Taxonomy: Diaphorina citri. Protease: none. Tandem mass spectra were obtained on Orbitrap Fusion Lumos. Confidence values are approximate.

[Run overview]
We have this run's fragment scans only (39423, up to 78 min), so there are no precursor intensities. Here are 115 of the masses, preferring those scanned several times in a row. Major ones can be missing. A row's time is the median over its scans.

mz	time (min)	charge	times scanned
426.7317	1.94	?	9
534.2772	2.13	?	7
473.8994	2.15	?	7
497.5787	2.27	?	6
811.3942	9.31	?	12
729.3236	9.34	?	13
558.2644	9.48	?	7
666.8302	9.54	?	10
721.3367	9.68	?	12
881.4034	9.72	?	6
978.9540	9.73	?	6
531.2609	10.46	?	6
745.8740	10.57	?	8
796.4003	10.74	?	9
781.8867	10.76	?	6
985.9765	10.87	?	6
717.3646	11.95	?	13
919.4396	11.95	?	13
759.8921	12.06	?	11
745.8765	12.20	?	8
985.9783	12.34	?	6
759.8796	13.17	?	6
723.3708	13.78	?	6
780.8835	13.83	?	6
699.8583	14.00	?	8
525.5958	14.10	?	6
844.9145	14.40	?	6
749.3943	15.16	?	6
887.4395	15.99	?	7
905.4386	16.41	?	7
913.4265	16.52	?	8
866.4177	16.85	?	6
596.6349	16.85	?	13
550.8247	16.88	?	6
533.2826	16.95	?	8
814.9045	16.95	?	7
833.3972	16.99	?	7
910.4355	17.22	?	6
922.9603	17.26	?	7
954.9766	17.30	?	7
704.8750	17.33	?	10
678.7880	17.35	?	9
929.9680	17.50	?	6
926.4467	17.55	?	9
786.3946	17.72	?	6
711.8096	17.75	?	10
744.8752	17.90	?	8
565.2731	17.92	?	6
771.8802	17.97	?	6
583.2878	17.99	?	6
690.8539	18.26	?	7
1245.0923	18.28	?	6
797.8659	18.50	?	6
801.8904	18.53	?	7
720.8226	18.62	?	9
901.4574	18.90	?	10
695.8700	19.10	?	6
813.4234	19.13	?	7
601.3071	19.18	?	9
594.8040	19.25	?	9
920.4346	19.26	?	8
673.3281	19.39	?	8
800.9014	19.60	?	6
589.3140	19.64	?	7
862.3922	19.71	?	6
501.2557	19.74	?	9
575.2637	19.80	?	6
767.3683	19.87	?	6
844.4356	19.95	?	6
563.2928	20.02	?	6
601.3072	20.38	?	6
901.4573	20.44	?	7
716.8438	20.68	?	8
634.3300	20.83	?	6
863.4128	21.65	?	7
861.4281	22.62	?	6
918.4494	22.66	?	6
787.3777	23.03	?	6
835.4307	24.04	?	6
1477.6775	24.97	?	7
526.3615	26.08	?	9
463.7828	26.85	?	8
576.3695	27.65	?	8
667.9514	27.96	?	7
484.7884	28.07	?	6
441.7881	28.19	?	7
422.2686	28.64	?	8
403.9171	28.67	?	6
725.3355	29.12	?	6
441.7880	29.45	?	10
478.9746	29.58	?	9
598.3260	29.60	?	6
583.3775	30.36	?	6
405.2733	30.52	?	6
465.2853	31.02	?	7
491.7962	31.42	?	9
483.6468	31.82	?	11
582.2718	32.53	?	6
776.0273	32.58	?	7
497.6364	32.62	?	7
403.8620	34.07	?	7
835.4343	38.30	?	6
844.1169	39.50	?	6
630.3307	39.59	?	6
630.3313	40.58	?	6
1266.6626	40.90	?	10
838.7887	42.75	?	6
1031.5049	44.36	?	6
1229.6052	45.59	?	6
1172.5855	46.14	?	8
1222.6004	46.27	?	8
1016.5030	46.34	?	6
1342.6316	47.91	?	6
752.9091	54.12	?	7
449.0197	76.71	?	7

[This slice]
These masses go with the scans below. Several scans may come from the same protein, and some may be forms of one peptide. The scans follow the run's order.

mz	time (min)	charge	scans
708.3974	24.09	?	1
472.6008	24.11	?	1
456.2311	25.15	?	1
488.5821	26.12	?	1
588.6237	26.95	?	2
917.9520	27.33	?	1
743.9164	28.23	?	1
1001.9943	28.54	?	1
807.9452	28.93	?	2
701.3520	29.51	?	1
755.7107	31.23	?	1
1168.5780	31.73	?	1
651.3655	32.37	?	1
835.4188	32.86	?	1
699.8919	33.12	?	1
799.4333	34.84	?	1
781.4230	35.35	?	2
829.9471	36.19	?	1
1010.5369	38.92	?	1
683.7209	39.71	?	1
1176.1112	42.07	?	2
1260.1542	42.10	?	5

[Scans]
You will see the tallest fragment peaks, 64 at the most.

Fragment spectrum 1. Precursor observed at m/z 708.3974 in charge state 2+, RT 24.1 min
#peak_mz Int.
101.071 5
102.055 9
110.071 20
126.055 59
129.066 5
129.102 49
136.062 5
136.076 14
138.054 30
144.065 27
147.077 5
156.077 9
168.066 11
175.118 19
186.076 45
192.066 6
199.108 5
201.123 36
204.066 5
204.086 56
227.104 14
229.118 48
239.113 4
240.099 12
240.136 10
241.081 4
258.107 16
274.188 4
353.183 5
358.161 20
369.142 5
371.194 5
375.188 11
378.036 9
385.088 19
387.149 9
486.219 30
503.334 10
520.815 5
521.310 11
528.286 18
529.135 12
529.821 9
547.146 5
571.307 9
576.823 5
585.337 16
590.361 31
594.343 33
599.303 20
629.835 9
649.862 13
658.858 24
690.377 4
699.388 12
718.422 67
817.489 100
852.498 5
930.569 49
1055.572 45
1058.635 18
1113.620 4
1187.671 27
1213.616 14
Putative peptide: VEEQIVQSTKVR (0.99)
Assigned peaks:
  817.489 y(7)
  718.422 y(6)
  930.569 y(8)
  229.118 b(2)
  201.123 a(2)
  594.343 y(10) 2+
  590.361 y(5)
  486.219 b(4)
  1187.671 y(10)
  658.858 y(11) 2+
  599.303 b(5)
  358.161 b(3)
  175.118 y(1)
  1058.635 y(9)
  258.107 int EQ
  585.337 y(10)-H2O 2+
  649.862 y(11)-H2O 2+
  240.099 int EQ-H2O
  699.388 precursor-H2O 2+
  521.310 y(9)-NH3 2+
  503.334 y(4)
  571.307 a(5)
  529.821 y(9) 2+
  102.055 Imm-E
  387.149 int EEQ
  353.183 int EQI-H2O
  101.071 Imm-Q
  520.815 y(9)-H2O 2+
  369.142 int EEQ-H2O
  371.194 int EQI
  274.188 y(2)

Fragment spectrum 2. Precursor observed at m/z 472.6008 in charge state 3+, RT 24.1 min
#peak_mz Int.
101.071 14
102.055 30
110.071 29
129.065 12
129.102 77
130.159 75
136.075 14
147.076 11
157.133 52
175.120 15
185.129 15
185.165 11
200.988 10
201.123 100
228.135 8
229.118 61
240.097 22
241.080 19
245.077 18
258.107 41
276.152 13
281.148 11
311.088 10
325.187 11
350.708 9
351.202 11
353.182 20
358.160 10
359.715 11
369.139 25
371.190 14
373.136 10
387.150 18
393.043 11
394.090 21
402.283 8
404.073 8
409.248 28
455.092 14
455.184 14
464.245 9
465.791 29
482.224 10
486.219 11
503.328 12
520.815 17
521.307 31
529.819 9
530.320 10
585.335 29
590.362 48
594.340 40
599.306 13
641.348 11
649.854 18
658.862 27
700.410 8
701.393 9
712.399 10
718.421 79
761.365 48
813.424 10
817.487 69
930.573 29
The same neutral mass as scan 1, in a different charge state and at about the same time. Shared peaks include scan 1's y(4), y(5), y(6), y(7), y(8), y(9) 2+, y(10) 2+ and y(11) 2+.
Putative peptide: VEEQIVQSTKVR (0.99)
Assigned peaks:
  201.123 a(2)
  718.421 y(6)
  817.487 y(7)
  229.118 b(2)
  590.362 y(5)
  258.107 int EQ
  594.340 y(10) 2+
  521.307 y(9)-NH3 2+
  102.055 Imm-E
  585.335 y(10)-H2O 2+
  930.573 y(8)
  465.791 y(8) 2+
  409.248 y(7) 2+
  658.862 y(11) 2+
  369.139 int EEQ-H2O
  240.097 int EQ-H2O
  353.182 int EQI-H2O
  649.854 y(11)-H2O 2+
  387.150 int EEQ
  520.815 y(9)-H2O 2+
  175.120 y(1)
  371.190 int EQI
  101.071 Imm-Q
  599.306 b(5)
  503.328 y(4)
  351.202 y(6)-NH3 2+
  359.715 y(6) 2+
  486.219 b(4)
  530.320 y(9) 2+ isotope
  358.160 b(3)
  529.819 y(9) 2+
  701.393 y(6)-NH3
  350.708 y(6)-H2O 2+
  228.135 int VQ
  402.283 y(3)
  700.410 y(6)-H2O

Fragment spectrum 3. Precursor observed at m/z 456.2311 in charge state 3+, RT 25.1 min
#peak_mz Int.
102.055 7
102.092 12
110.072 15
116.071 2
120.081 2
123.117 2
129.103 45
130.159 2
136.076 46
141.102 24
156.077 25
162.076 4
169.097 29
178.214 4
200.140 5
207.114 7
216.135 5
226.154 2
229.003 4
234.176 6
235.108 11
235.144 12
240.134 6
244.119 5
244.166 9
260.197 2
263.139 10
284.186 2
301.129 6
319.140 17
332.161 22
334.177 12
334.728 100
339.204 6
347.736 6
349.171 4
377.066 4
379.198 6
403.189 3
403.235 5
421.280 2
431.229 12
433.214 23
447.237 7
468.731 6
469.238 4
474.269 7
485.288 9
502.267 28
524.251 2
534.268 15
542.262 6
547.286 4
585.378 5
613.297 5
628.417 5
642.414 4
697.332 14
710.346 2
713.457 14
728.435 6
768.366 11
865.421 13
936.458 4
Putative peptide: PAYVAPAYSKYH (0.99)
Assigned peaks:
  136.076 Imm-Y
  169.097 b(2)
  502.267 b(5)
  156.077 y(1)
  141.102 a(2)
  433.214 y(7) 2+
  332.161 b(3)
  319.140 y(2)
  534.268 y(4)
  110.072 Imm-H
  697.332 y(5)
  865.421 y(7)
  431.229 b(4)
  334.177 int AYV
  235.144 int YV-CO
  768.366 y(6)
  235.108 int AY
  263.139 int YV
  474.269 a(5)
  447.237 y(3)
  207.114 int AY-CO
  379.198 int YSK
  240.134 int APA
  339.204 int VAPA
  542.262 int YSKY
  301.129 y(2)-H2O
  468.731 y(8) 2+
  216.135 int SK
  403.235 a(4)
  936.458 y(8)
  547.286 int PAYSK
  349.171 y(5) 2+

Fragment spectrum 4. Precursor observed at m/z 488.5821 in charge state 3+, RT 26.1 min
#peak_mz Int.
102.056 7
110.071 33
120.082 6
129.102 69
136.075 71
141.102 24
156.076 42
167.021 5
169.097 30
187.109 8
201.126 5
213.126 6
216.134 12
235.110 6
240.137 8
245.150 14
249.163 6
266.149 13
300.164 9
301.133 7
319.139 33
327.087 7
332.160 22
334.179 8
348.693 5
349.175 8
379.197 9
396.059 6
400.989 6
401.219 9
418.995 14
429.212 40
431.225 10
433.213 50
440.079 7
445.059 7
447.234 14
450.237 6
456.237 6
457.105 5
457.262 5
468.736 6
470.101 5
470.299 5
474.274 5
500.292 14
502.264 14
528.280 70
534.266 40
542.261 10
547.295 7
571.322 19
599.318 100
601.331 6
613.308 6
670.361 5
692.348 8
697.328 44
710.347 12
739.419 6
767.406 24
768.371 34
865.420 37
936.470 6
Relative to scan 3, the neutral mass is about 97.05 Da heavier. Recurring here: that scan's y(2), y(3), y(4), y(5), y(6), y(7), y(7) 2+ and y(8) 2+. Shifted by that mass: that scan's b(2) to 266.149 (b(3) here), b(3) to 429.212 (b(4) here), b(4) to 528.280 (b(5) here), b(5) to 599.318 (b(6) here).
Putative peptide: PPAYVAPAYSKYH (0.99)
Assigned peaks:
  599.318 b(6)
  136.075 Imm-Y
  528.280 b(5)
  433.213 y(7) 2+
  697.328 y(5)
  156.076 y(1)
  429.212 b(4)
  534.266 y(4)
  865.420 y(7)
  768.371 y(6)
  319.139 y(2)
  110.071 Imm-H
  169.097 int PA
  767.406 b(8)
  141.102 int PA-CO
  332.160 int PAY
  571.322 a(6)
  502.264 int PAYVA
  447.234 y(3)
  266.149 b(3)
  216.134 int SK
  710.347 int PAYSKY
  431.225 int PAYV
  542.261 int YSKY
  379.197 int YSK
  401.219 a(4)
  450.237 int AYSK
  468.736 y(8) 2+

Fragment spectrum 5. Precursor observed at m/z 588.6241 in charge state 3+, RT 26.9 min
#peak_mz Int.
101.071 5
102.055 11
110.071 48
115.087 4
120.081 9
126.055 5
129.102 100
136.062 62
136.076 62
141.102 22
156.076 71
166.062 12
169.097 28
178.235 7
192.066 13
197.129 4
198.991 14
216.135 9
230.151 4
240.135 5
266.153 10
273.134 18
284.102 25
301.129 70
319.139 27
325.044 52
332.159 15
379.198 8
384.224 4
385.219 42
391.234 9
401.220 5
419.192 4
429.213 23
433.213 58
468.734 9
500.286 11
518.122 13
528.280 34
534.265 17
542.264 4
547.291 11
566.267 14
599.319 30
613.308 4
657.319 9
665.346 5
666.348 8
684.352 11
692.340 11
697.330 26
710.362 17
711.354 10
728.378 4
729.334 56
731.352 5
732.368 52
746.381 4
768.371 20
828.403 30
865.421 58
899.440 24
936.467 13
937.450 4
Relative to scan 4, the neutral mass is about 300.13 Da heavier. Recurring here: that scan's y(1), y(2), y(4), y(5), y(6), y(7), y(7) 2+ and y(8) 2+. Moved by the same mass: that scan's b(3) to 566.267 (b(5) here), b(4) to 729.334 (b(6) here), b(5) to 828.403 (b(7) here), b(6) to 899.440 (b(8) here).
Putative peptide: YHPPAYVAPAYSKYH (0.99)
Assigned peaks:
  156.076 y(1)
  301.129 b(2)
  136.076 Imm-Y
  433.213 y(7) 2+
  865.421 y(7)
  729.334 b(6)
  732.368 y(13) 2+
  110.071 Imm-H
  528.280 int PPAYV
  599.319 int PPAYVA
  828.403 b(7)
  169.097 int PA
  319.139 y(2)
  697.330 y(5)
  899.440 b(8)
  429.213 int PPAY
  141.102 int PA-CO
  768.371 y(6)
  273.134 a(2)
  534.265 y(4)
  332.159 int PAY
  566.267 b(5)
  468.734 y(8) 2+
  216.135 int SK
  379.198 int YSK
  240.135 int APA
  419.192 int PAYS

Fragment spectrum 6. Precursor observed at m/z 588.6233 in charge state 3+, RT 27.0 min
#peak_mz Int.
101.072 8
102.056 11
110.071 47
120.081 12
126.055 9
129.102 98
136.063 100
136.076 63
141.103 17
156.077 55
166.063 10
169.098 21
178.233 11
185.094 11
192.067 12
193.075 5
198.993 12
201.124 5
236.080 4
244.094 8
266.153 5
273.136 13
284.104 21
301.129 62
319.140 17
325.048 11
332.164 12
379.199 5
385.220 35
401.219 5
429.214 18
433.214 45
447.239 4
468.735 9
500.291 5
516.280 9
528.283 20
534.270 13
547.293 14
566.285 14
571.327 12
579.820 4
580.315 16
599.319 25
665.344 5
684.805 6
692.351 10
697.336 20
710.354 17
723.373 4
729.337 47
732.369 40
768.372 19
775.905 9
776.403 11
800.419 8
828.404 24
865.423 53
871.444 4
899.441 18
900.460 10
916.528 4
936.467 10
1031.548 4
Same precursor as scan 5 and at about the same time. Shared peaks include scan 5's y(2), y(4), y(5), y(6), y(7), y(7) 2+, y(8) 2+ and y(13) 2+.
Putative peptide: YHPPAYVAPAYSKYH (0.99)
Assigned peaks:
  136.076 Imm-Y
  301.129 b(2)
  156.077 y(1)
  865.423 y(7)
  729.337 b(6)
  110.071 Imm-H
  433.214 y(7) 2+
  732.369 y(13) 2+
  599.319 int PPAYVA
  828.404 b(7)
  169.098 int PA
  528.283 int PPAYV
  697.336 y(5)
  768.372 y(6)
  899.441 b(8)
  429.214 int PPAY
  710.354 int PAYSKY
  319.140 y(2)
  141.103 int PA-CO
  547.293 int PAYSK
  534.270 y(4)
  273.136 a(2)
  332.164 int PAY
  936.467 y(8)
  468.735 y(8) 2+
  266.153 int PPA
  379.199 int YSK
  723.373 b(13) 2+
  447.239 y(3)
  871.444 a(8)

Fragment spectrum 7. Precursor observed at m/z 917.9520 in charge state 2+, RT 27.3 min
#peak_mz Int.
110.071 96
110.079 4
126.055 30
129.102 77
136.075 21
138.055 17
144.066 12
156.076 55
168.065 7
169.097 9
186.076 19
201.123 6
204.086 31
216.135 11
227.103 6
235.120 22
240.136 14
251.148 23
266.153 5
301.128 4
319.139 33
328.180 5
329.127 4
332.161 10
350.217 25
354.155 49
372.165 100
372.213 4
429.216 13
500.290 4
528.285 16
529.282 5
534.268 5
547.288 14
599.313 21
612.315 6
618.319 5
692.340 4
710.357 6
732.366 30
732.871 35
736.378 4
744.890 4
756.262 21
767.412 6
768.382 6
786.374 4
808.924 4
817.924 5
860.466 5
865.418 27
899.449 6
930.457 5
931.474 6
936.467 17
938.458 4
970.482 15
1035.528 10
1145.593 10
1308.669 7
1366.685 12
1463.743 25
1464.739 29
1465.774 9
Relative to scan 5, this peptide measures about 71.04 Da heavier. Recurring here: that scan's y(1), y(2), y(4), y(6), y(7) and y(13) 2+. Shifted by that mass: scan 5's b(2) to 372.165 (b(3) here), b(7) to 899.449 (b(8) here), b(8) to 970.482 (b(9) here).
Putative peptide: AYHPPAYVAPAYSKYH (0.99)
Assigned peaks:
  372.165 b(3)
  110.071 Imm-H
  156.076 y(1)
  354.155 b(3)-H2O
  732.871 y(13) 2+ isotope
  319.139 y(2)
  732.366 y(13) 2+
  1464.739 y(13) isotope
  865.418 y(7)
  1463.743 y(13)
  235.120 int HP
  136.075 Imm-Y
  936.467 y(8)
  528.285 int PPAYV
  970.482 b(9)
  547.288 int PAYSK
  240.136 int APA
  429.216 int PPAY
  1366.685 y(12)
  216.135 int SK
  332.161 int PAY
  1035.528 y(9)
  169.097 int PA
  710.357 int PAYSKY
  899.449 b(8)
  768.382 y(6)
  534.268 y(4)
  301.128 y(2)-H2O

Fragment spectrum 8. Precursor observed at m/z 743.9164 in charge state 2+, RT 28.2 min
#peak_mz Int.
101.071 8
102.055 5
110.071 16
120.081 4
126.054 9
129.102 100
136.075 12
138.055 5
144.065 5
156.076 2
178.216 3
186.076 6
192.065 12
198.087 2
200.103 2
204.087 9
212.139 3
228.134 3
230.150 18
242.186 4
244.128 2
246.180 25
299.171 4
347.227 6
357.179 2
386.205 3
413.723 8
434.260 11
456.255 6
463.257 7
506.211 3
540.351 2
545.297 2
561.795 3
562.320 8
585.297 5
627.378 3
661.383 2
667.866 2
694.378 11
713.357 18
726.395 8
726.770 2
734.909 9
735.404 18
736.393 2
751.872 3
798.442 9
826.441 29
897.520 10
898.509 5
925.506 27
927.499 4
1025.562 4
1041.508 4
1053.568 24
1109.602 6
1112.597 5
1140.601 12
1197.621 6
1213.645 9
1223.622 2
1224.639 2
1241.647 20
Putative peptide: RAVEEQIVQSTKV (0.99)
Assigned peaks:
  826.441 b(7)
  925.506 b(8)
  246.180 y(2)
  1053.568 b(9)
  1241.647 b(11)
  735.404 precursor-NH3 2+
  230.150 int TK
  713.357 b(6)
  1140.601 b(10)
  434.260 y(4)
  798.442 a(7)
  734.909 precursor-H2O 2+
  1213.645 a(11)
  413.723 b(7) 2+
  562.320 y(5)
  101.071 Imm-Q
  463.257 b(8) 2+
  347.227 y(3)
  456.255 b(4)
  102.055 Imm-E
  1112.597 a(10)
  585.297 b(5)
  561.795 b(10)-H2O 2+
  228.134 int VQ
  212.139 int TK-H2O
  1223.622 b(11)-H2O
  661.383 y(6)
  357.179 b(6) 2+
  545.297 y(5)-NH3

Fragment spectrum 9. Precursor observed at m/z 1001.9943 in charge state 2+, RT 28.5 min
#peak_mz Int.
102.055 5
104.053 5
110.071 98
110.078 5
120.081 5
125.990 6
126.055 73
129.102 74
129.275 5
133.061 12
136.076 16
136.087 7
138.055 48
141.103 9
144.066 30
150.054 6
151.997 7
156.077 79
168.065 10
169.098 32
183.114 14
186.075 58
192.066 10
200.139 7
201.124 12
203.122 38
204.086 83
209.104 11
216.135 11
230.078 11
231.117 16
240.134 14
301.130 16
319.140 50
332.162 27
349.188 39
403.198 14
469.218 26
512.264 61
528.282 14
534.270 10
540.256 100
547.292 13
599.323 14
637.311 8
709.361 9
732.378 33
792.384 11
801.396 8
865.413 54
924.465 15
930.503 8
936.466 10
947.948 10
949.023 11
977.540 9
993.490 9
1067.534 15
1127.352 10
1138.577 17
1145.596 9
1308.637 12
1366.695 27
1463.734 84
Against scan 7, the neutral mass is about 168.08 Da heavier. Recurring here: scan 7's y(1), y(2), y(4), y(7), y(8), y(12), y(13) and y(13) 2+. Shifted by that mass: that scan's b(3) to 540.256 (b(5) here), b(8) to 1067.534 (b(10) here), b(9) to 1138.577 (b(11) here).
Putative peptide: APAYHPPAYVAPAYSKYH (0.99)
Assigned peaks:
  540.256 b(5)
  110.071 Imm-H
  1463.734 y(13)
  156.077 y(1)
  512.264 a(5)
  865.413 y(7)
  319.140 y(2)
  732.378 y(13) 2+
  169.098 b(2)
  332.162 int PAY
  1366.695 y(12)
  469.218 int PAYH
  1138.577 b(11)
  301.130 y(2)-H2O
  136.076 Imm-Y
  1067.534 b(10)
  924.465 b(17) 2+
  403.198 b(4)
  528.282 int PPAYV
  599.323 int PPAYVA
  240.134 b(3)
  547.292 int PAYSK
  792.384 y(14)-NH3 2+
  216.135 int SK
  534.270 y(4)
  936.466 y(8)
  993.490 precursor-NH3 2+
  141.103 a(2)
  637.311 b(6)

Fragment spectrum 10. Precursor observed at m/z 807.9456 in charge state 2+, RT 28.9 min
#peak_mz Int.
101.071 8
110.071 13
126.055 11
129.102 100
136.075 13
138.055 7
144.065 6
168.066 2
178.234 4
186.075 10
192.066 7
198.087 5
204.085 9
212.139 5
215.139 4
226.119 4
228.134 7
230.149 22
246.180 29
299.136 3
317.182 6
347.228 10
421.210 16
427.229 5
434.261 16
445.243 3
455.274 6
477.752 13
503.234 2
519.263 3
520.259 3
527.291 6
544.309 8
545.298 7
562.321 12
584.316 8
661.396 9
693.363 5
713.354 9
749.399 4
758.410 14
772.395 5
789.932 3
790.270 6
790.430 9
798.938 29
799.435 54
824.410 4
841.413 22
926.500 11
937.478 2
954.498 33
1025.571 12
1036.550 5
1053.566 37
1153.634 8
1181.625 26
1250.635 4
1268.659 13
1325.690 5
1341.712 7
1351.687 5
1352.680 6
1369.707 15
Against scan 8, this peptide measures about 128.06 Da heavier. Recurring here: that scan's y(2), y(3), y(4) and y(5). Shifted by that mass, divided by the ion's charge: scan 8's b(4) to 584.316 (b(5) here), b(5) to 713.354 (b(6) here), b(6) to 841.413 (b(7) here), b(6) 2+ to 421.210 (b(7) 2+ here), b(7) to 954.498 (b(8) here).
Putative peptide: QRAVEEQIVQSTKV (0.99)
Assigned peaks:
  799.435 precursor-NH3 2+
  1053.566 b(9)
  954.498 b(8)
  246.180 y(2)
  798.938 precursor-H2O 2+
  1181.625 b(10)
  230.149 int TK
  841.413 b(7)
  434.261 y(4)
  421.210 b(7) 2+
  1369.707 b(12)
  477.752 b(8) 2+
  1268.659 b(11)
  562.321 y(5)
  1025.571 a(9)
  926.500 a(8)
  347.228 y(3)
  713.354 b(6)
  544.309 y(5)-H2O
  101.071 a(1)
  584.316 b(5)
  1153.634 a(10)
  228.134 int VQ
  545.298 y(5)-NH3
  1341.712 a(12)
  1352.680 b(12)-NH3
  455.274 b(4)
  317.182 int STK
  527.291 b(9) 2+
  212.139 int TK-H2O
  1351.687 b(12)-H2O
  1036.550 b(9)-NH3
  1250.635 b(11)-H2O
  749.399 b(13) 2+
  445.243 int QSTK
  937.478 b(8)-NH3

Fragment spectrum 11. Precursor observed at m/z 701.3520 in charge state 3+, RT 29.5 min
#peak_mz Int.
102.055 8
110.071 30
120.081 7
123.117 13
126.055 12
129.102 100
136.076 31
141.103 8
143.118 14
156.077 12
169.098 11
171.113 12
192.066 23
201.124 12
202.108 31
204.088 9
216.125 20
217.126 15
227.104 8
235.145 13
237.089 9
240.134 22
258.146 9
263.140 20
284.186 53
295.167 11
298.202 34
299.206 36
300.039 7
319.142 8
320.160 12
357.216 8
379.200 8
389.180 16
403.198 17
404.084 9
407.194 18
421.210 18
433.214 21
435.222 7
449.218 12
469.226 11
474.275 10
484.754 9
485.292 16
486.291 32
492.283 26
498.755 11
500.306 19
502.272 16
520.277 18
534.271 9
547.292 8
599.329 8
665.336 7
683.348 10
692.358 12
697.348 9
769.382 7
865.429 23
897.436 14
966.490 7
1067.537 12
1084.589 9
Relative to scan 9, this peptide measures about 99.06 Da heavier. The peaks in common include that scan's y(1), y(2), y(4) and y(7).
Putative peptide: VAPAYHPPAYVAPAYSKYH (0.90)
Assigned peaks:
  136.076 Imm-Y
  110.071 Imm-H
  865.429 y(7)
  433.214 y(7) 2+
  502.272 b(5)
  143.118 a(2)
  156.077 y(1)
  1067.537 b(10)
  320.160 b(6) 2+
  171.113 b(2)
  474.275 a(5)
  697.348 y(5)
  534.271 y(4)
  319.142 y(2)
  966.490 y(17) 2+

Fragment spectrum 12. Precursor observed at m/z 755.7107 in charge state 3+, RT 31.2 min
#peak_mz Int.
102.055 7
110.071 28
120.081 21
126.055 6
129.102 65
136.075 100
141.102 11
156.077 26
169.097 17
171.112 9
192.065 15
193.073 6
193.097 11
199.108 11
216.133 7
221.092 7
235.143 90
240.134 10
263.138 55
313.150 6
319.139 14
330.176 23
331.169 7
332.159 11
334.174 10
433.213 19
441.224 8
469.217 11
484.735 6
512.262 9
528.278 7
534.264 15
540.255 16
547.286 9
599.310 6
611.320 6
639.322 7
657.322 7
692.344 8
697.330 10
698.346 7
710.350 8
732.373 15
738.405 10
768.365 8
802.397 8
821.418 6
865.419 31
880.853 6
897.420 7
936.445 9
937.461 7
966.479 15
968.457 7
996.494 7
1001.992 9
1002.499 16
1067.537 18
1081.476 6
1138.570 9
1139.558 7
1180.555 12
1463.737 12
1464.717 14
Compared with scan 11, this peptide measures about 163.08 Da heavier. Recurring here: scan 11's y(1), y(2), y(4), y(7), y(7) 2+ and y(17) 2+.
Putative peptide: YVAPAYHPPAYVAPAYSKYH (0.99)
Assigned peaks:
  136.075 Imm-Y
  235.143 a(2)
  263.138 b(2)
  865.419 y(7)
  110.071 Imm-H
  156.077 y(1)
  433.213 y(7) 2+
  1067.537 b(10)
  169.097 int AP
  1002.499 y(18) 2+ isotope
  966.479 y(17) 2+
  732.373 y(13) 2+
  534.264 y(4)
  319.139 y(2)
  1180.555 y(10)-H2O
  1463.737 y(13)
  469.217 int PAYH
  332.159 int PAY
  141.102 int AP-CO
  334.174 b(3)
  697.330 y(5)
  240.134 int APA
  936.445 y(8)
  1001.992 y(18) 2+
  547.286 int PAYSK
  171.112 int VA
  710.350 int PAYSKY
  768.365 y(6)
  441.224 b(8)-H2O 2+
  802.397 b(7)
  216.133 int SK
  996.494 b(9)
  528.278 int PPAYV

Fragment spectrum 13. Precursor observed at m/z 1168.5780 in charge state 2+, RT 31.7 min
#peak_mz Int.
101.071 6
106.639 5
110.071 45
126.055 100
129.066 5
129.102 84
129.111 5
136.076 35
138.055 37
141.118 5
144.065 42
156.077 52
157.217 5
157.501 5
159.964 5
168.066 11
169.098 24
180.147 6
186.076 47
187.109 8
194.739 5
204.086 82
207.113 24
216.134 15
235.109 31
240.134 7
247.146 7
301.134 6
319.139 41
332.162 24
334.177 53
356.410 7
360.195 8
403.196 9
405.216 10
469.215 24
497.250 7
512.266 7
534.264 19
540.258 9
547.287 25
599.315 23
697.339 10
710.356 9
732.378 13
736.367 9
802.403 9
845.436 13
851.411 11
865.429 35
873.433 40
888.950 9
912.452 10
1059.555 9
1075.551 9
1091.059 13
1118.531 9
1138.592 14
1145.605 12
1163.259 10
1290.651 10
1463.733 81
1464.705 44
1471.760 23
Relative to scan 12, the neutral mass is about 71.03 Da heavier. The peaks in common include that scan's y(1), y(2), y(4), y(5), y(7), y(13) and y(13) 2+. Moved by the same mass: that scan's b(2) to 334.177 (b(3) here), b(3) to 405.216 (b(4) here), b(7) to 873.433 (b(8) here), b(10) to 1138.592 (b(11) here).
Putative peptide: AYVAPAYHPPAYVAPAYSKYH (0.99)
Assigned peaks:
  1463.733 y(13)
  334.177 b(3)
  156.077 y(1)
  110.071 Imm-H
  319.139 y(2)
  873.433 b(8)
  865.429 y(7)
  136.076 Imm-Y
  235.109 b(2)
  547.287 int PAYSK
  207.113 a(2)
  332.162 int PAY
  1471.760 b(14)
  534.264 y(4)
  1138.592 b(11)
  732.378 y(13) 2+
  1091.059 b(20) 2+
  845.436 a(8)
  405.216 b(4)
  697.339 y(5)
  736.367 b(7)
  710.356 int PAYSKY
  240.134 int APA
  301.134 y(2)-H2O

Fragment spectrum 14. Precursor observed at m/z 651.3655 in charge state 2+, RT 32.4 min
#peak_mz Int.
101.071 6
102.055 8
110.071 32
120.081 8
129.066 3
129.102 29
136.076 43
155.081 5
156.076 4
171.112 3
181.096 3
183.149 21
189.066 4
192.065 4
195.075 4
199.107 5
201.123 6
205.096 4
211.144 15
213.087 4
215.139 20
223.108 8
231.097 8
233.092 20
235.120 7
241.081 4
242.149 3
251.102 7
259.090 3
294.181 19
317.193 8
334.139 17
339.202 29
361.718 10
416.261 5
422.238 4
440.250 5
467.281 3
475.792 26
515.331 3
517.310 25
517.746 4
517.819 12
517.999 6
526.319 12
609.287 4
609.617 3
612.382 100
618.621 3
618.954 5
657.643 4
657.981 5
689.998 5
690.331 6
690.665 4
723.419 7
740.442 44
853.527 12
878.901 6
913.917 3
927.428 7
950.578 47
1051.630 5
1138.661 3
Putative peptide: YSTPIQPVVRAA (0.99)
Assigned peaks:
  612.382 y(6)
  950.578 y(9)
  740.442 y(7)
  136.076 Imm-Y
  339.202 int PIQ
  475.792 y(9) 2+
  517.310 y(10)-H2O 2+
  183.149 int PI-CO
  233.092 b(2)-H2O
  334.139 b(3)-H2O
  211.144 int PI
  853.527 y(8)
  526.319 y(10) 2+
  223.108 a(2)
  317.193 y(3)
  723.419 y(7)-NH3
  251.102 b(2)
  101.071 Imm-Q
  1051.630 y(10)
  416.261 y(4)
  440.250 int TPIQ
  199.107 int TP
  515.331 y(5)
  467.281 y(9)-NH3 2+
  1138.661 y(11)
  171.112 int TP-CO
  181.096 int TP-H2O
  242.149 int IQ

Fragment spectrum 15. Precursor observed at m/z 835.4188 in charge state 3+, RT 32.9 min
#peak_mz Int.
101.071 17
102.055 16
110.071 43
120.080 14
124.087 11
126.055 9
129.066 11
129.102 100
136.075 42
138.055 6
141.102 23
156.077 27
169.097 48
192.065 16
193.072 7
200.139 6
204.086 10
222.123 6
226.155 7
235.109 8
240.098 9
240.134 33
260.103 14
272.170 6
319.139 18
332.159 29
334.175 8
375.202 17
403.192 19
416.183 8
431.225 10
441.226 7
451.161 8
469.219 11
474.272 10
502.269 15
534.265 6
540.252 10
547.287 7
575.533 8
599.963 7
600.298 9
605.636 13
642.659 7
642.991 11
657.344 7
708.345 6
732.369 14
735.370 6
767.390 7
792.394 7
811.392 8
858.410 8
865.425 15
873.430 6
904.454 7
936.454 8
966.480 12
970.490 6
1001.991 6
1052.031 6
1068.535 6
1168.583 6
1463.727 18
Compared with scan 13, this peptide measures about 168.09 Da heavier. Recurring here: scan 13's y(1), y(2), y(4), y(7), y(13) and y(13) 2+. Shifted by that mass: scan 13's b(3) to 502.269 (b(5) here), b(7) to 904.454 (b(9) here).
Putative peptide: APAYVAPAYHPPAYVAPAYSKYH (0.99)
Assigned peaks:
  169.097 b(2)
  110.071 Imm-H
  136.075 Imm-Y
  240.134 b(3)
  332.159 int PAY
  156.077 y(1)
  141.102 a(2)
  319.139 y(2)
  1463.727 y(13)
  502.269 b(5)
  865.425 y(7)
  732.369 y(13) 2+
  966.480 y(17) 2+
  469.219 int PAYH
  431.225 int PAYV
  474.272 a(5)
  334.175 int AYV
  235.109 int AY
  936.454 y(8)
  904.454 b(9)
  547.287 int PAYSK
  534.265 y(4)
  1168.583 y(21) 2+
  1001.991 y(18) 2+
  222.123 b(3)-H2O
  735.370 b(14) 2+
  873.430 y(15)-H2O 2+

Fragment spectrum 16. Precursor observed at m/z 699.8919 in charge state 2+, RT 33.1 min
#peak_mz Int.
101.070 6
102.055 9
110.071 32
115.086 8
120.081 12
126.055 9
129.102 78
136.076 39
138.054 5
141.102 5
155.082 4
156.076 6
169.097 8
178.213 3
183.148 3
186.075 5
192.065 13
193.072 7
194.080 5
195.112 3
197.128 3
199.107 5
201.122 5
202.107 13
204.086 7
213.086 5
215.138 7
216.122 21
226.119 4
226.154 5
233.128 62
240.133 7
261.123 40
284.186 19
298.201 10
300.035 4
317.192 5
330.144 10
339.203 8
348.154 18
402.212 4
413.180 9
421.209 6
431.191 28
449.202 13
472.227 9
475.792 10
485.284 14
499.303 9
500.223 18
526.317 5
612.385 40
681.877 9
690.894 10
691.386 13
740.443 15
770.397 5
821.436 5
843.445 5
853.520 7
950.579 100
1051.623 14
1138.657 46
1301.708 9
Against scan 14, the neutral mass is about 97.05 Da heavier. Shared peaks include scan 14's y(6), y(7), y(8), y(9), y(9) 2+, y(10), y(10) 2+ and y(11). Shifted by that mass: that scan's b(2) to 348.154 (b(3) here).
Putative peptide: PYSTPIQPVVRAA (0.99)
Assigned peaks:
  950.579 y(9)
  233.128 a(2)
  1138.657 y(11)
  261.123 b(2)
  612.385 y(6)
  136.076 Imm-Y
  431.191 b(4)-H2O
  348.154 b(3)
  740.443 y(7)
  1051.623 y(10)
  449.202 b(4)
  475.792 y(9) 2+
  330.144 b(3)-H2O
  1301.708 y(12)
  339.203 int PIQ
  853.520 y(8)
  421.209 a(4)
  101.070 Imm-Q
  526.317 y(10) 2+
  317.192 y(3)
  199.107 int TP
  226.119 int QP
  197.128 int PV

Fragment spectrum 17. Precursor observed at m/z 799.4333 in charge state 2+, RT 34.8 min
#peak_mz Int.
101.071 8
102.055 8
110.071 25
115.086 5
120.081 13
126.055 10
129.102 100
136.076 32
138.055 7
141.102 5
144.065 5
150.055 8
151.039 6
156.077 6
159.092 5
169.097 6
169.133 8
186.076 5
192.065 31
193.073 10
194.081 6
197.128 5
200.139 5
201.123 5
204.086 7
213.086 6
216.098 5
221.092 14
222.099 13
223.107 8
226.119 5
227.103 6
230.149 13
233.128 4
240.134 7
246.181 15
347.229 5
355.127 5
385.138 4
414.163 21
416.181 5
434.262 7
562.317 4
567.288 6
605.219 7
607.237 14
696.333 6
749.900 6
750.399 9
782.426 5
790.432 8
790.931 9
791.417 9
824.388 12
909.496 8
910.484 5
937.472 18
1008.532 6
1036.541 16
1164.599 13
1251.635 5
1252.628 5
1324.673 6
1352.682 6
Relative to scan 10, the neutral mass is about 17.02 Da lighter. The peaks in common include scan 10's y(2), y(3), y(4) and y(5). Shifted by that mass: that scan's b(5) to 567.288, b(6) to 696.333, b(7) to 824.388, b(8) to 937.472, b(9) to 1036.541.
Putative peptide: (pyro)-QRAVEEQIVQSTKV (0.99)
Assigned peaks:
  937.472 b(8)
  1036.541 b(9)
  246.181 y(2)
  1164.599 b(10)
  824.388 b(7)
  790.931 precursor-H2O 2+ isotope
  102.055 Imm-E
  101.071 Imm-Q
  790.432 precursor-H2O 2+
  434.262 y(4)
  696.333 b(6)
  567.288 b(5)
  1352.682 b(12)
  347.229 y(3)
  1252.628 b(11) isotope
  1251.635 b(11)
  562.317 y(5)

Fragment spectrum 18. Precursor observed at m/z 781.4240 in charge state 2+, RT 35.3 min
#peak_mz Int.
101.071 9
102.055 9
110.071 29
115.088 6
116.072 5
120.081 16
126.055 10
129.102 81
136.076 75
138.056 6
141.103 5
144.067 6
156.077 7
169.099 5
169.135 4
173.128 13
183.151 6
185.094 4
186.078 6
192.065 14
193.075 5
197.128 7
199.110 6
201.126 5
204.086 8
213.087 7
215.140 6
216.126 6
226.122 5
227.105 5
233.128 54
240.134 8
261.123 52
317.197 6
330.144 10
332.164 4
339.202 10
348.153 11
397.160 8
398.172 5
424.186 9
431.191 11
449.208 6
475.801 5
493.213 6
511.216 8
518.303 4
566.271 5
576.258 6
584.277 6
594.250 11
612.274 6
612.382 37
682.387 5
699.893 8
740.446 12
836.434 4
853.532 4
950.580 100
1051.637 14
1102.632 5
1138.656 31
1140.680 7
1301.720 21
Compared with scan 16, the neutral mass is about 163.06 Da heavier. The peaks in common include scan 16's y(6), y(7), y(8), y(9), y(9) 2+, y(10), y(11) and y(12). Shifted by that mass: scan 16's b(2) to 424.186 (b(3) here), b(3) to 511.216 (b(4) here), b(4) to 612.274 (b(5) here).
Putative peptide: YPYSTPIQPVVRAA (0.99)
Assigned peaks:
  950.580 y(9)
  136.076 Imm-Y
  233.128 a(2)
  261.123 b(2)
  612.382 y(6)
  1138.656 y(11)
  1301.720 y(12)
  1051.637 y(10)
  740.446 y(7)
  594.250 b(5)-H2O
  339.202 int PIQ
  424.186 b(3)
  101.071 Imm-Q
  699.893 y(13) 2+
  511.216 b(4)
  197.128 int PV
  584.277 a(5)
  317.197 y(3)
  199.110 int TP
  612.274 b(5)
  493.213 b(4)-H2O
  475.801 y(9) 2+
  853.532 y(8)
  169.135 int PV-CO

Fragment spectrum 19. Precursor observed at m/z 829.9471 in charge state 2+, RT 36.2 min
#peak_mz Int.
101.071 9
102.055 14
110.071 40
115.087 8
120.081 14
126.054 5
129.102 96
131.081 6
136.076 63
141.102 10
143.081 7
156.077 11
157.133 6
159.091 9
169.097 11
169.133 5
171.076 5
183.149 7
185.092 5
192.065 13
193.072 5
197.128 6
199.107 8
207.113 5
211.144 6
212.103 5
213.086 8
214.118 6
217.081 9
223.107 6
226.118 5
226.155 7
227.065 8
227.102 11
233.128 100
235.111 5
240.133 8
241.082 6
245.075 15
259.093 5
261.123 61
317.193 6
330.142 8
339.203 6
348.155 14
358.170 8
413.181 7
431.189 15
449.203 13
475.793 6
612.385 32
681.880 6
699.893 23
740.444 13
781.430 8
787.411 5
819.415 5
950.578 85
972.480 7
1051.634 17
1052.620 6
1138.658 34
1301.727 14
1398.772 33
Compared with scan 18, the neutral mass is about 97.05 Da heavier. The peaks in common include scan 18's y(6), y(7), y(9), y(9) 2+, y(10), y(11), y(12) and y(13) 2+. Shifted by that mass: scan 18's b(2) to 358.170 (b(3) here).
Putative peptide: PYPYSTPIQPVVRAA (0.99)
Assigned peaks:
  233.128 a(2)
  950.578 y(9)
  136.076 Imm-Y
  261.123 b(2)
  1138.658 y(11)
  1398.772 y(13)
  612.385 y(6)
  699.893 y(13) 2+
  1051.634 y(10)
  348.155 int PYS
  1301.727 y(12)
  740.444 y(7)
  449.203 int PYST
  101.071 Imm-Q
  330.142 int PYS-H2O
  199.107 int TP
  781.430 y(14) 2+
  358.170 b(3)
  143.081 y(2)-H2O
  183.149 int PI-CO
  339.203 int PIQ
  197.128 int PV
  475.793 y(9) 2+
  317.193 y(3)
  211.144 int PI
  169.133 int PV-CO
  226.118 int QP

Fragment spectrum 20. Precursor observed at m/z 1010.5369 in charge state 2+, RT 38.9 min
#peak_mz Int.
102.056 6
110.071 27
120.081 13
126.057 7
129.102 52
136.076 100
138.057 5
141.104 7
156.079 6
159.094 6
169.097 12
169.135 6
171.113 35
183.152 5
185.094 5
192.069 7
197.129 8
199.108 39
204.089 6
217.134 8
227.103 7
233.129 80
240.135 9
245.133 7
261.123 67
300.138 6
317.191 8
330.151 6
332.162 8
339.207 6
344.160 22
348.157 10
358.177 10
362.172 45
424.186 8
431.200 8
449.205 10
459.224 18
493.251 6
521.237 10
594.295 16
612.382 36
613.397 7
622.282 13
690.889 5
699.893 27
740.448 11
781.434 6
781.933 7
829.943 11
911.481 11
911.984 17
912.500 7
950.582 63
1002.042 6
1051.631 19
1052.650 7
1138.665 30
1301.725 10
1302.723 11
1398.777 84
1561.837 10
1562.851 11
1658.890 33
Compared with scan 19, this peptide measures about 361.18 Da heavier. The peaks in common include that scan's y(7), y(9), y(10), y(11), y(12), y(13), y(13) 2+ and y(14) 2+.
Putative peptide: TPYPYPYSTPIQPVVRAA (0.90)
Assigned peaks:
  136.076 Imm-Y
  1398.777 y(13)
  233.129 int PY-CO
  261.123 int PY
  950.582 y(9)
  362.172 b(3)
  199.108 b(2)
  612.382 y(6)
  171.113 a(2)
  1658.890 y(15)
  1138.665 y(11)
  699.893 y(13) 2+
  344.160 b(3)-H2O
  1051.631 y(10)
  459.224 b(4)
  911.984 y(16) 2+ isotope
  594.295 a(5)
  622.282 b(5)
  911.481 y(16) 2+
  740.448 y(7)
  1562.851 y(14) isotope
  1302.723 y(12) isotope
  829.943 y(15) 2+
  521.237 int PYPY
  348.157 int PYS
  1301.725 y(12)
  1561.837 y(14)
  358.177 int PYP
  449.205 int PYST
  424.186 int YPY
  317.191 y(3)
  197.129 int PV
  781.933 y(14) 2+ isotope
  169.135 int PV-CO
  781.434 y(14) 2+
  690.889 y(13)-H2O 2+

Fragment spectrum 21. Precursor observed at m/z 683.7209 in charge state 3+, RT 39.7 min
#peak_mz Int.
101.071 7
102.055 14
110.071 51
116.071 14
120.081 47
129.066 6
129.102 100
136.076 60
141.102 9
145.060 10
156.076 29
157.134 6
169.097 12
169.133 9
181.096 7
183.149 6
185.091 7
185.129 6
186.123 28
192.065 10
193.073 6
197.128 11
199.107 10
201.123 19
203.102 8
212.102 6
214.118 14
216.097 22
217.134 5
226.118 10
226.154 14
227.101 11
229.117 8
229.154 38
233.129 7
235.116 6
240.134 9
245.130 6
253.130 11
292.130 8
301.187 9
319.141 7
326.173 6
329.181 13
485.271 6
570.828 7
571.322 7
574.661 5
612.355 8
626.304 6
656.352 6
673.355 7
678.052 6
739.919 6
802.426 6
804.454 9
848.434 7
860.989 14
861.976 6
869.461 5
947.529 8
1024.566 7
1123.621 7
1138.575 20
Putative peptide: SGAILENKIVSGNLRILDH (0.90)
Assigned peaks:
  110.071 Imm-H
  156.076 y(1)
  216.097 b(3)
  102.055 Imm-E
  860.989 y(15) 2+
  329.181 b(4)
  145.060 b(2)
  301.187 a(4)
  240.134 y(4)-H2O 2+
  804.454 y(14) 2+
  947.529 b(18) 2+
  1123.621 y(10)
  739.919 y(13) 2+
  485.271 int LENK
  678.052 precursor-NH3 3+

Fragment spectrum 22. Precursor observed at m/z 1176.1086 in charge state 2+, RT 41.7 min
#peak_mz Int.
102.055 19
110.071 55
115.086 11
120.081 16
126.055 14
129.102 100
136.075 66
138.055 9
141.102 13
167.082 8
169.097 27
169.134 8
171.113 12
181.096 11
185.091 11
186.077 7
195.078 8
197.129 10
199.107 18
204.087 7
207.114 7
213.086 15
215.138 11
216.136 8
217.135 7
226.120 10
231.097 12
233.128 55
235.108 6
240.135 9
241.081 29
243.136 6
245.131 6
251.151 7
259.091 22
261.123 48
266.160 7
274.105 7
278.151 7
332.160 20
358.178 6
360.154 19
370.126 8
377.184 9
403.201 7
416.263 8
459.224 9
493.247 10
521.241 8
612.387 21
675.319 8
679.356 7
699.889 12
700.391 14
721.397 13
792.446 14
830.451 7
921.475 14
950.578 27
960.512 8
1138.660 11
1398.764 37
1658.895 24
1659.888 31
Relative to scan 20, this peptide measures about 331.14 Da heavier. Recurring here: that scan's y(6), y(9), y(11), y(13), y(13) 2+ and y(15).
Putative peptide: FSPTPYPYPYSTPIQPVVRAA (0.90)
Assigned peaks:
  136.075 Imm-Y
  1398.764 y(13)
  1659.888 y(15) isotope
  950.578 y(9)
  1658.895 y(15)
  612.387 y(6)
  332.160 b(3)
  120.081 Imm-F
  700.391 y(13) 2+ isotope
  699.889 y(13) 2+
  1138.660 y(11)
  459.224 int PTPY
  416.263 y(4)
  675.319 b(6)-H2O
  521.241 int PYPY
  207.114 a(2)
  235.108 b(2)
  358.178 int PYP

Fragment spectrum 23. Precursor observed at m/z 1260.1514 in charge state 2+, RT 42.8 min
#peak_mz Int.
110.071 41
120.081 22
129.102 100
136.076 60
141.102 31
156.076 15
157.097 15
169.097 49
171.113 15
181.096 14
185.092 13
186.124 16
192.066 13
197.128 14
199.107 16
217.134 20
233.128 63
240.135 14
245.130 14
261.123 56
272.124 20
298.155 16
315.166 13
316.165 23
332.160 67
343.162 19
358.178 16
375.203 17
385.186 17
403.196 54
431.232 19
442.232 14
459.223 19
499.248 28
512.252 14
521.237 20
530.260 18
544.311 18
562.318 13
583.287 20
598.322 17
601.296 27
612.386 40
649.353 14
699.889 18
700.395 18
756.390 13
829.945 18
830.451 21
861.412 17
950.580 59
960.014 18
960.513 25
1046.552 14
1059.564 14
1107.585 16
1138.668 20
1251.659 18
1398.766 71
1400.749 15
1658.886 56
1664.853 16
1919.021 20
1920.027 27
Relative to scan 22, this peptide measures about 168.09 Da heavier. The peaks in common include scan 22's y(6), y(9), y(11), y(13), y(13) 2+ and y(15). Moved by the same mass: that scan's b(2) to 403.196 (b(4) here).
Putative peptide: APFSPTPYPYPYSTPIQPVVRAA (0.90)
Assigned peaks:
  1398.766 y(13)
  332.160 int PFS
  233.128 int PY-CO
  136.076 Imm-Y
  950.580 y(9)
  1658.886 y(15)
  261.123 int PY
  403.196 b(4)
  169.097 b(2)
  612.386 y(6)
  141.102 a(2)
  601.296 b(6)
  1920.027 y(17) isotope
  960.513 y(17) 2+ isotope
  316.165 b(3)
  120.081 Imm-F
  830.451 y(15) 2+ isotope
  521.237 int PYPY
  1138.668 y(11)
  217.134 int PF-CO
  583.287 b(6)-H2O
  1919.021 y(17)
  459.223 int PTPY
  700.395 y(13) 2+ isotope
  960.014 y(17) 2+
  699.889 y(13) 2+
  530.260 int PFSPT
  829.945 y(15) 2+
  861.412 b(8)
  385.186 b(4)-H2O
  375.203 a(4)
  298.155 b(3)-H2O
  358.178 int PYP
  199.107 int PT
  171.113 int PT-CO
  157.097 int SP-CO
  197.128 int PV
  181.096 int PT-H2O
  245.130 int PF
  185.092 int SP

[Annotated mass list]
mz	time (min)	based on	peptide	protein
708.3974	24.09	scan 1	VEEQIVQSTKVR	Aspartate, glycine, lysine and serine-rich protein (A0A3Q0IZR5)
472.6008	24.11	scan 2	VEEQIVQSTKVR	Aspartate, glycine, lysine and serine-rich protein (A0A3Q0IZR5)
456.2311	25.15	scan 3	PAYVAPAYSKYH	Uncharacterized protein LOC103515362 (A0A1S3DBS1)
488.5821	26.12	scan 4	PPAYVAPAYSKYH	Uncharacterized protein LOC103515362 (A0A1S3DBS1)
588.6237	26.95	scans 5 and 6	YHPPAYVAPAYSKYH	Uncharacterized protein LOC103515362 (A0A1S3DBS1)
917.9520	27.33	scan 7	AYHPPAYVAPAYSKYH	Uncharacterized protein LOC103515362 (A0A1S3DBS1)
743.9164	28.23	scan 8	RAVEEQIVQSTKV	Aspartate, glycine, lysine and serine-rich protein (A0A3Q0IZR5)
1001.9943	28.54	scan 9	APAYHPPAYVAPAYSKYH	Uncharacterized protein LOC103515362 (A0A1S3DBS1)
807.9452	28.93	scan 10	QRAVEEQIVQSTKV	Aspartate, glycine, lysine and serine-rich protein (A0A3Q0IZR5)
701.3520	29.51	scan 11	VAPAYHPPAYVAPAYSKYH	Uncharacterized protein LOC103515362 (A0A1S3DBS1)
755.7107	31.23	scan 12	YVAPAYHPPAYVAPAYSKYH	Uncharacterized protein LOC103515362 (A0A1S3DBS1)
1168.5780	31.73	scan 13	AYVAPAYHPPAYVAPAYSKYH	Uncharacterized protein LOC103515362 (A0A1S3DBS1)
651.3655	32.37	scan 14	YSTPIQPVVRAA	Endocuticle structural glycoprotein SgAbd-9-like (A0A3Q0IPQ4)
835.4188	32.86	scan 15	APAYVAPAYHPPAYVAPAYSKYH	Uncharacterized protein LOC103515362 (A0A1S3DBS1)
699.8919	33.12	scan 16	PYSTPIQPVVRAA	Endocuticle structural glycoprotein SgAbd-9-like (A0A3Q0IPQ4)
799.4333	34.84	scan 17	(pyro)-QRAVEEQIVQSTKV	Aspartate, glycine, lysine and serine-rich protein (A0A3Q0IZR5)
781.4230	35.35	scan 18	YPYSTPIQPVVRAA	Endocuticle structural glycoprotein SgAbd-9-like (A0A3Q0IPQ4)
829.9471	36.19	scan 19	PYPYSTPIQPVVRAA	Endocuticle structural glycoprotein SgAbd-9-like (A0A3Q0IPQ4)
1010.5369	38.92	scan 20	TPYPYPYSTPIQPVVRAA	Endocuticle structural glycoprotein SgAbd-9-like (A0A3Q0IPQ4)
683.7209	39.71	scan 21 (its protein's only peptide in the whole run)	SGAILENKIVSGNLRILDH	UTP--glucose-1-phosphate uridylyltransferase (A0A1S3CYD5) (rests on one peptide)
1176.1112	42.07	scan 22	FSPTPYPYPYSTPIQPVVRAA	Endocuticle structural glycoprotein SgAbd-9-like (A0A3Q0IPQ4)
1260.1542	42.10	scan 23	APFSPTPYPYPYSTPIQPVVRAA	Endocuticle structural glycoprotein SgAbd-9-like (A0A3Q0IPQ4)

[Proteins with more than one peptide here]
- Scans 1, 2, 8, 10 and 17: 3 peptides of Aspartate, glycine, lysine and serine-rich protein (LOC103512488, A0A3Q0IZR5). These scans cover residues 594-608 of its 643 residues.
- Scans 3, 4, 5, 6, 7, 9, 11, 12, 13 and 15: 9 peptides of Uncharacterized protein LOC103515362 (LOC103515362, A0A1S3DBS1). These scans cover residues 157-179 of its 527 residues.
- Scans 14, 16, 18, 19, 20, 22 and 23: 7 peptides of Endocuticle structural glycoprotein SgAbd-9-like (LOC103507705, A0A3Q0IPQ4). These scans cover residues 166-188 of its 196 residues.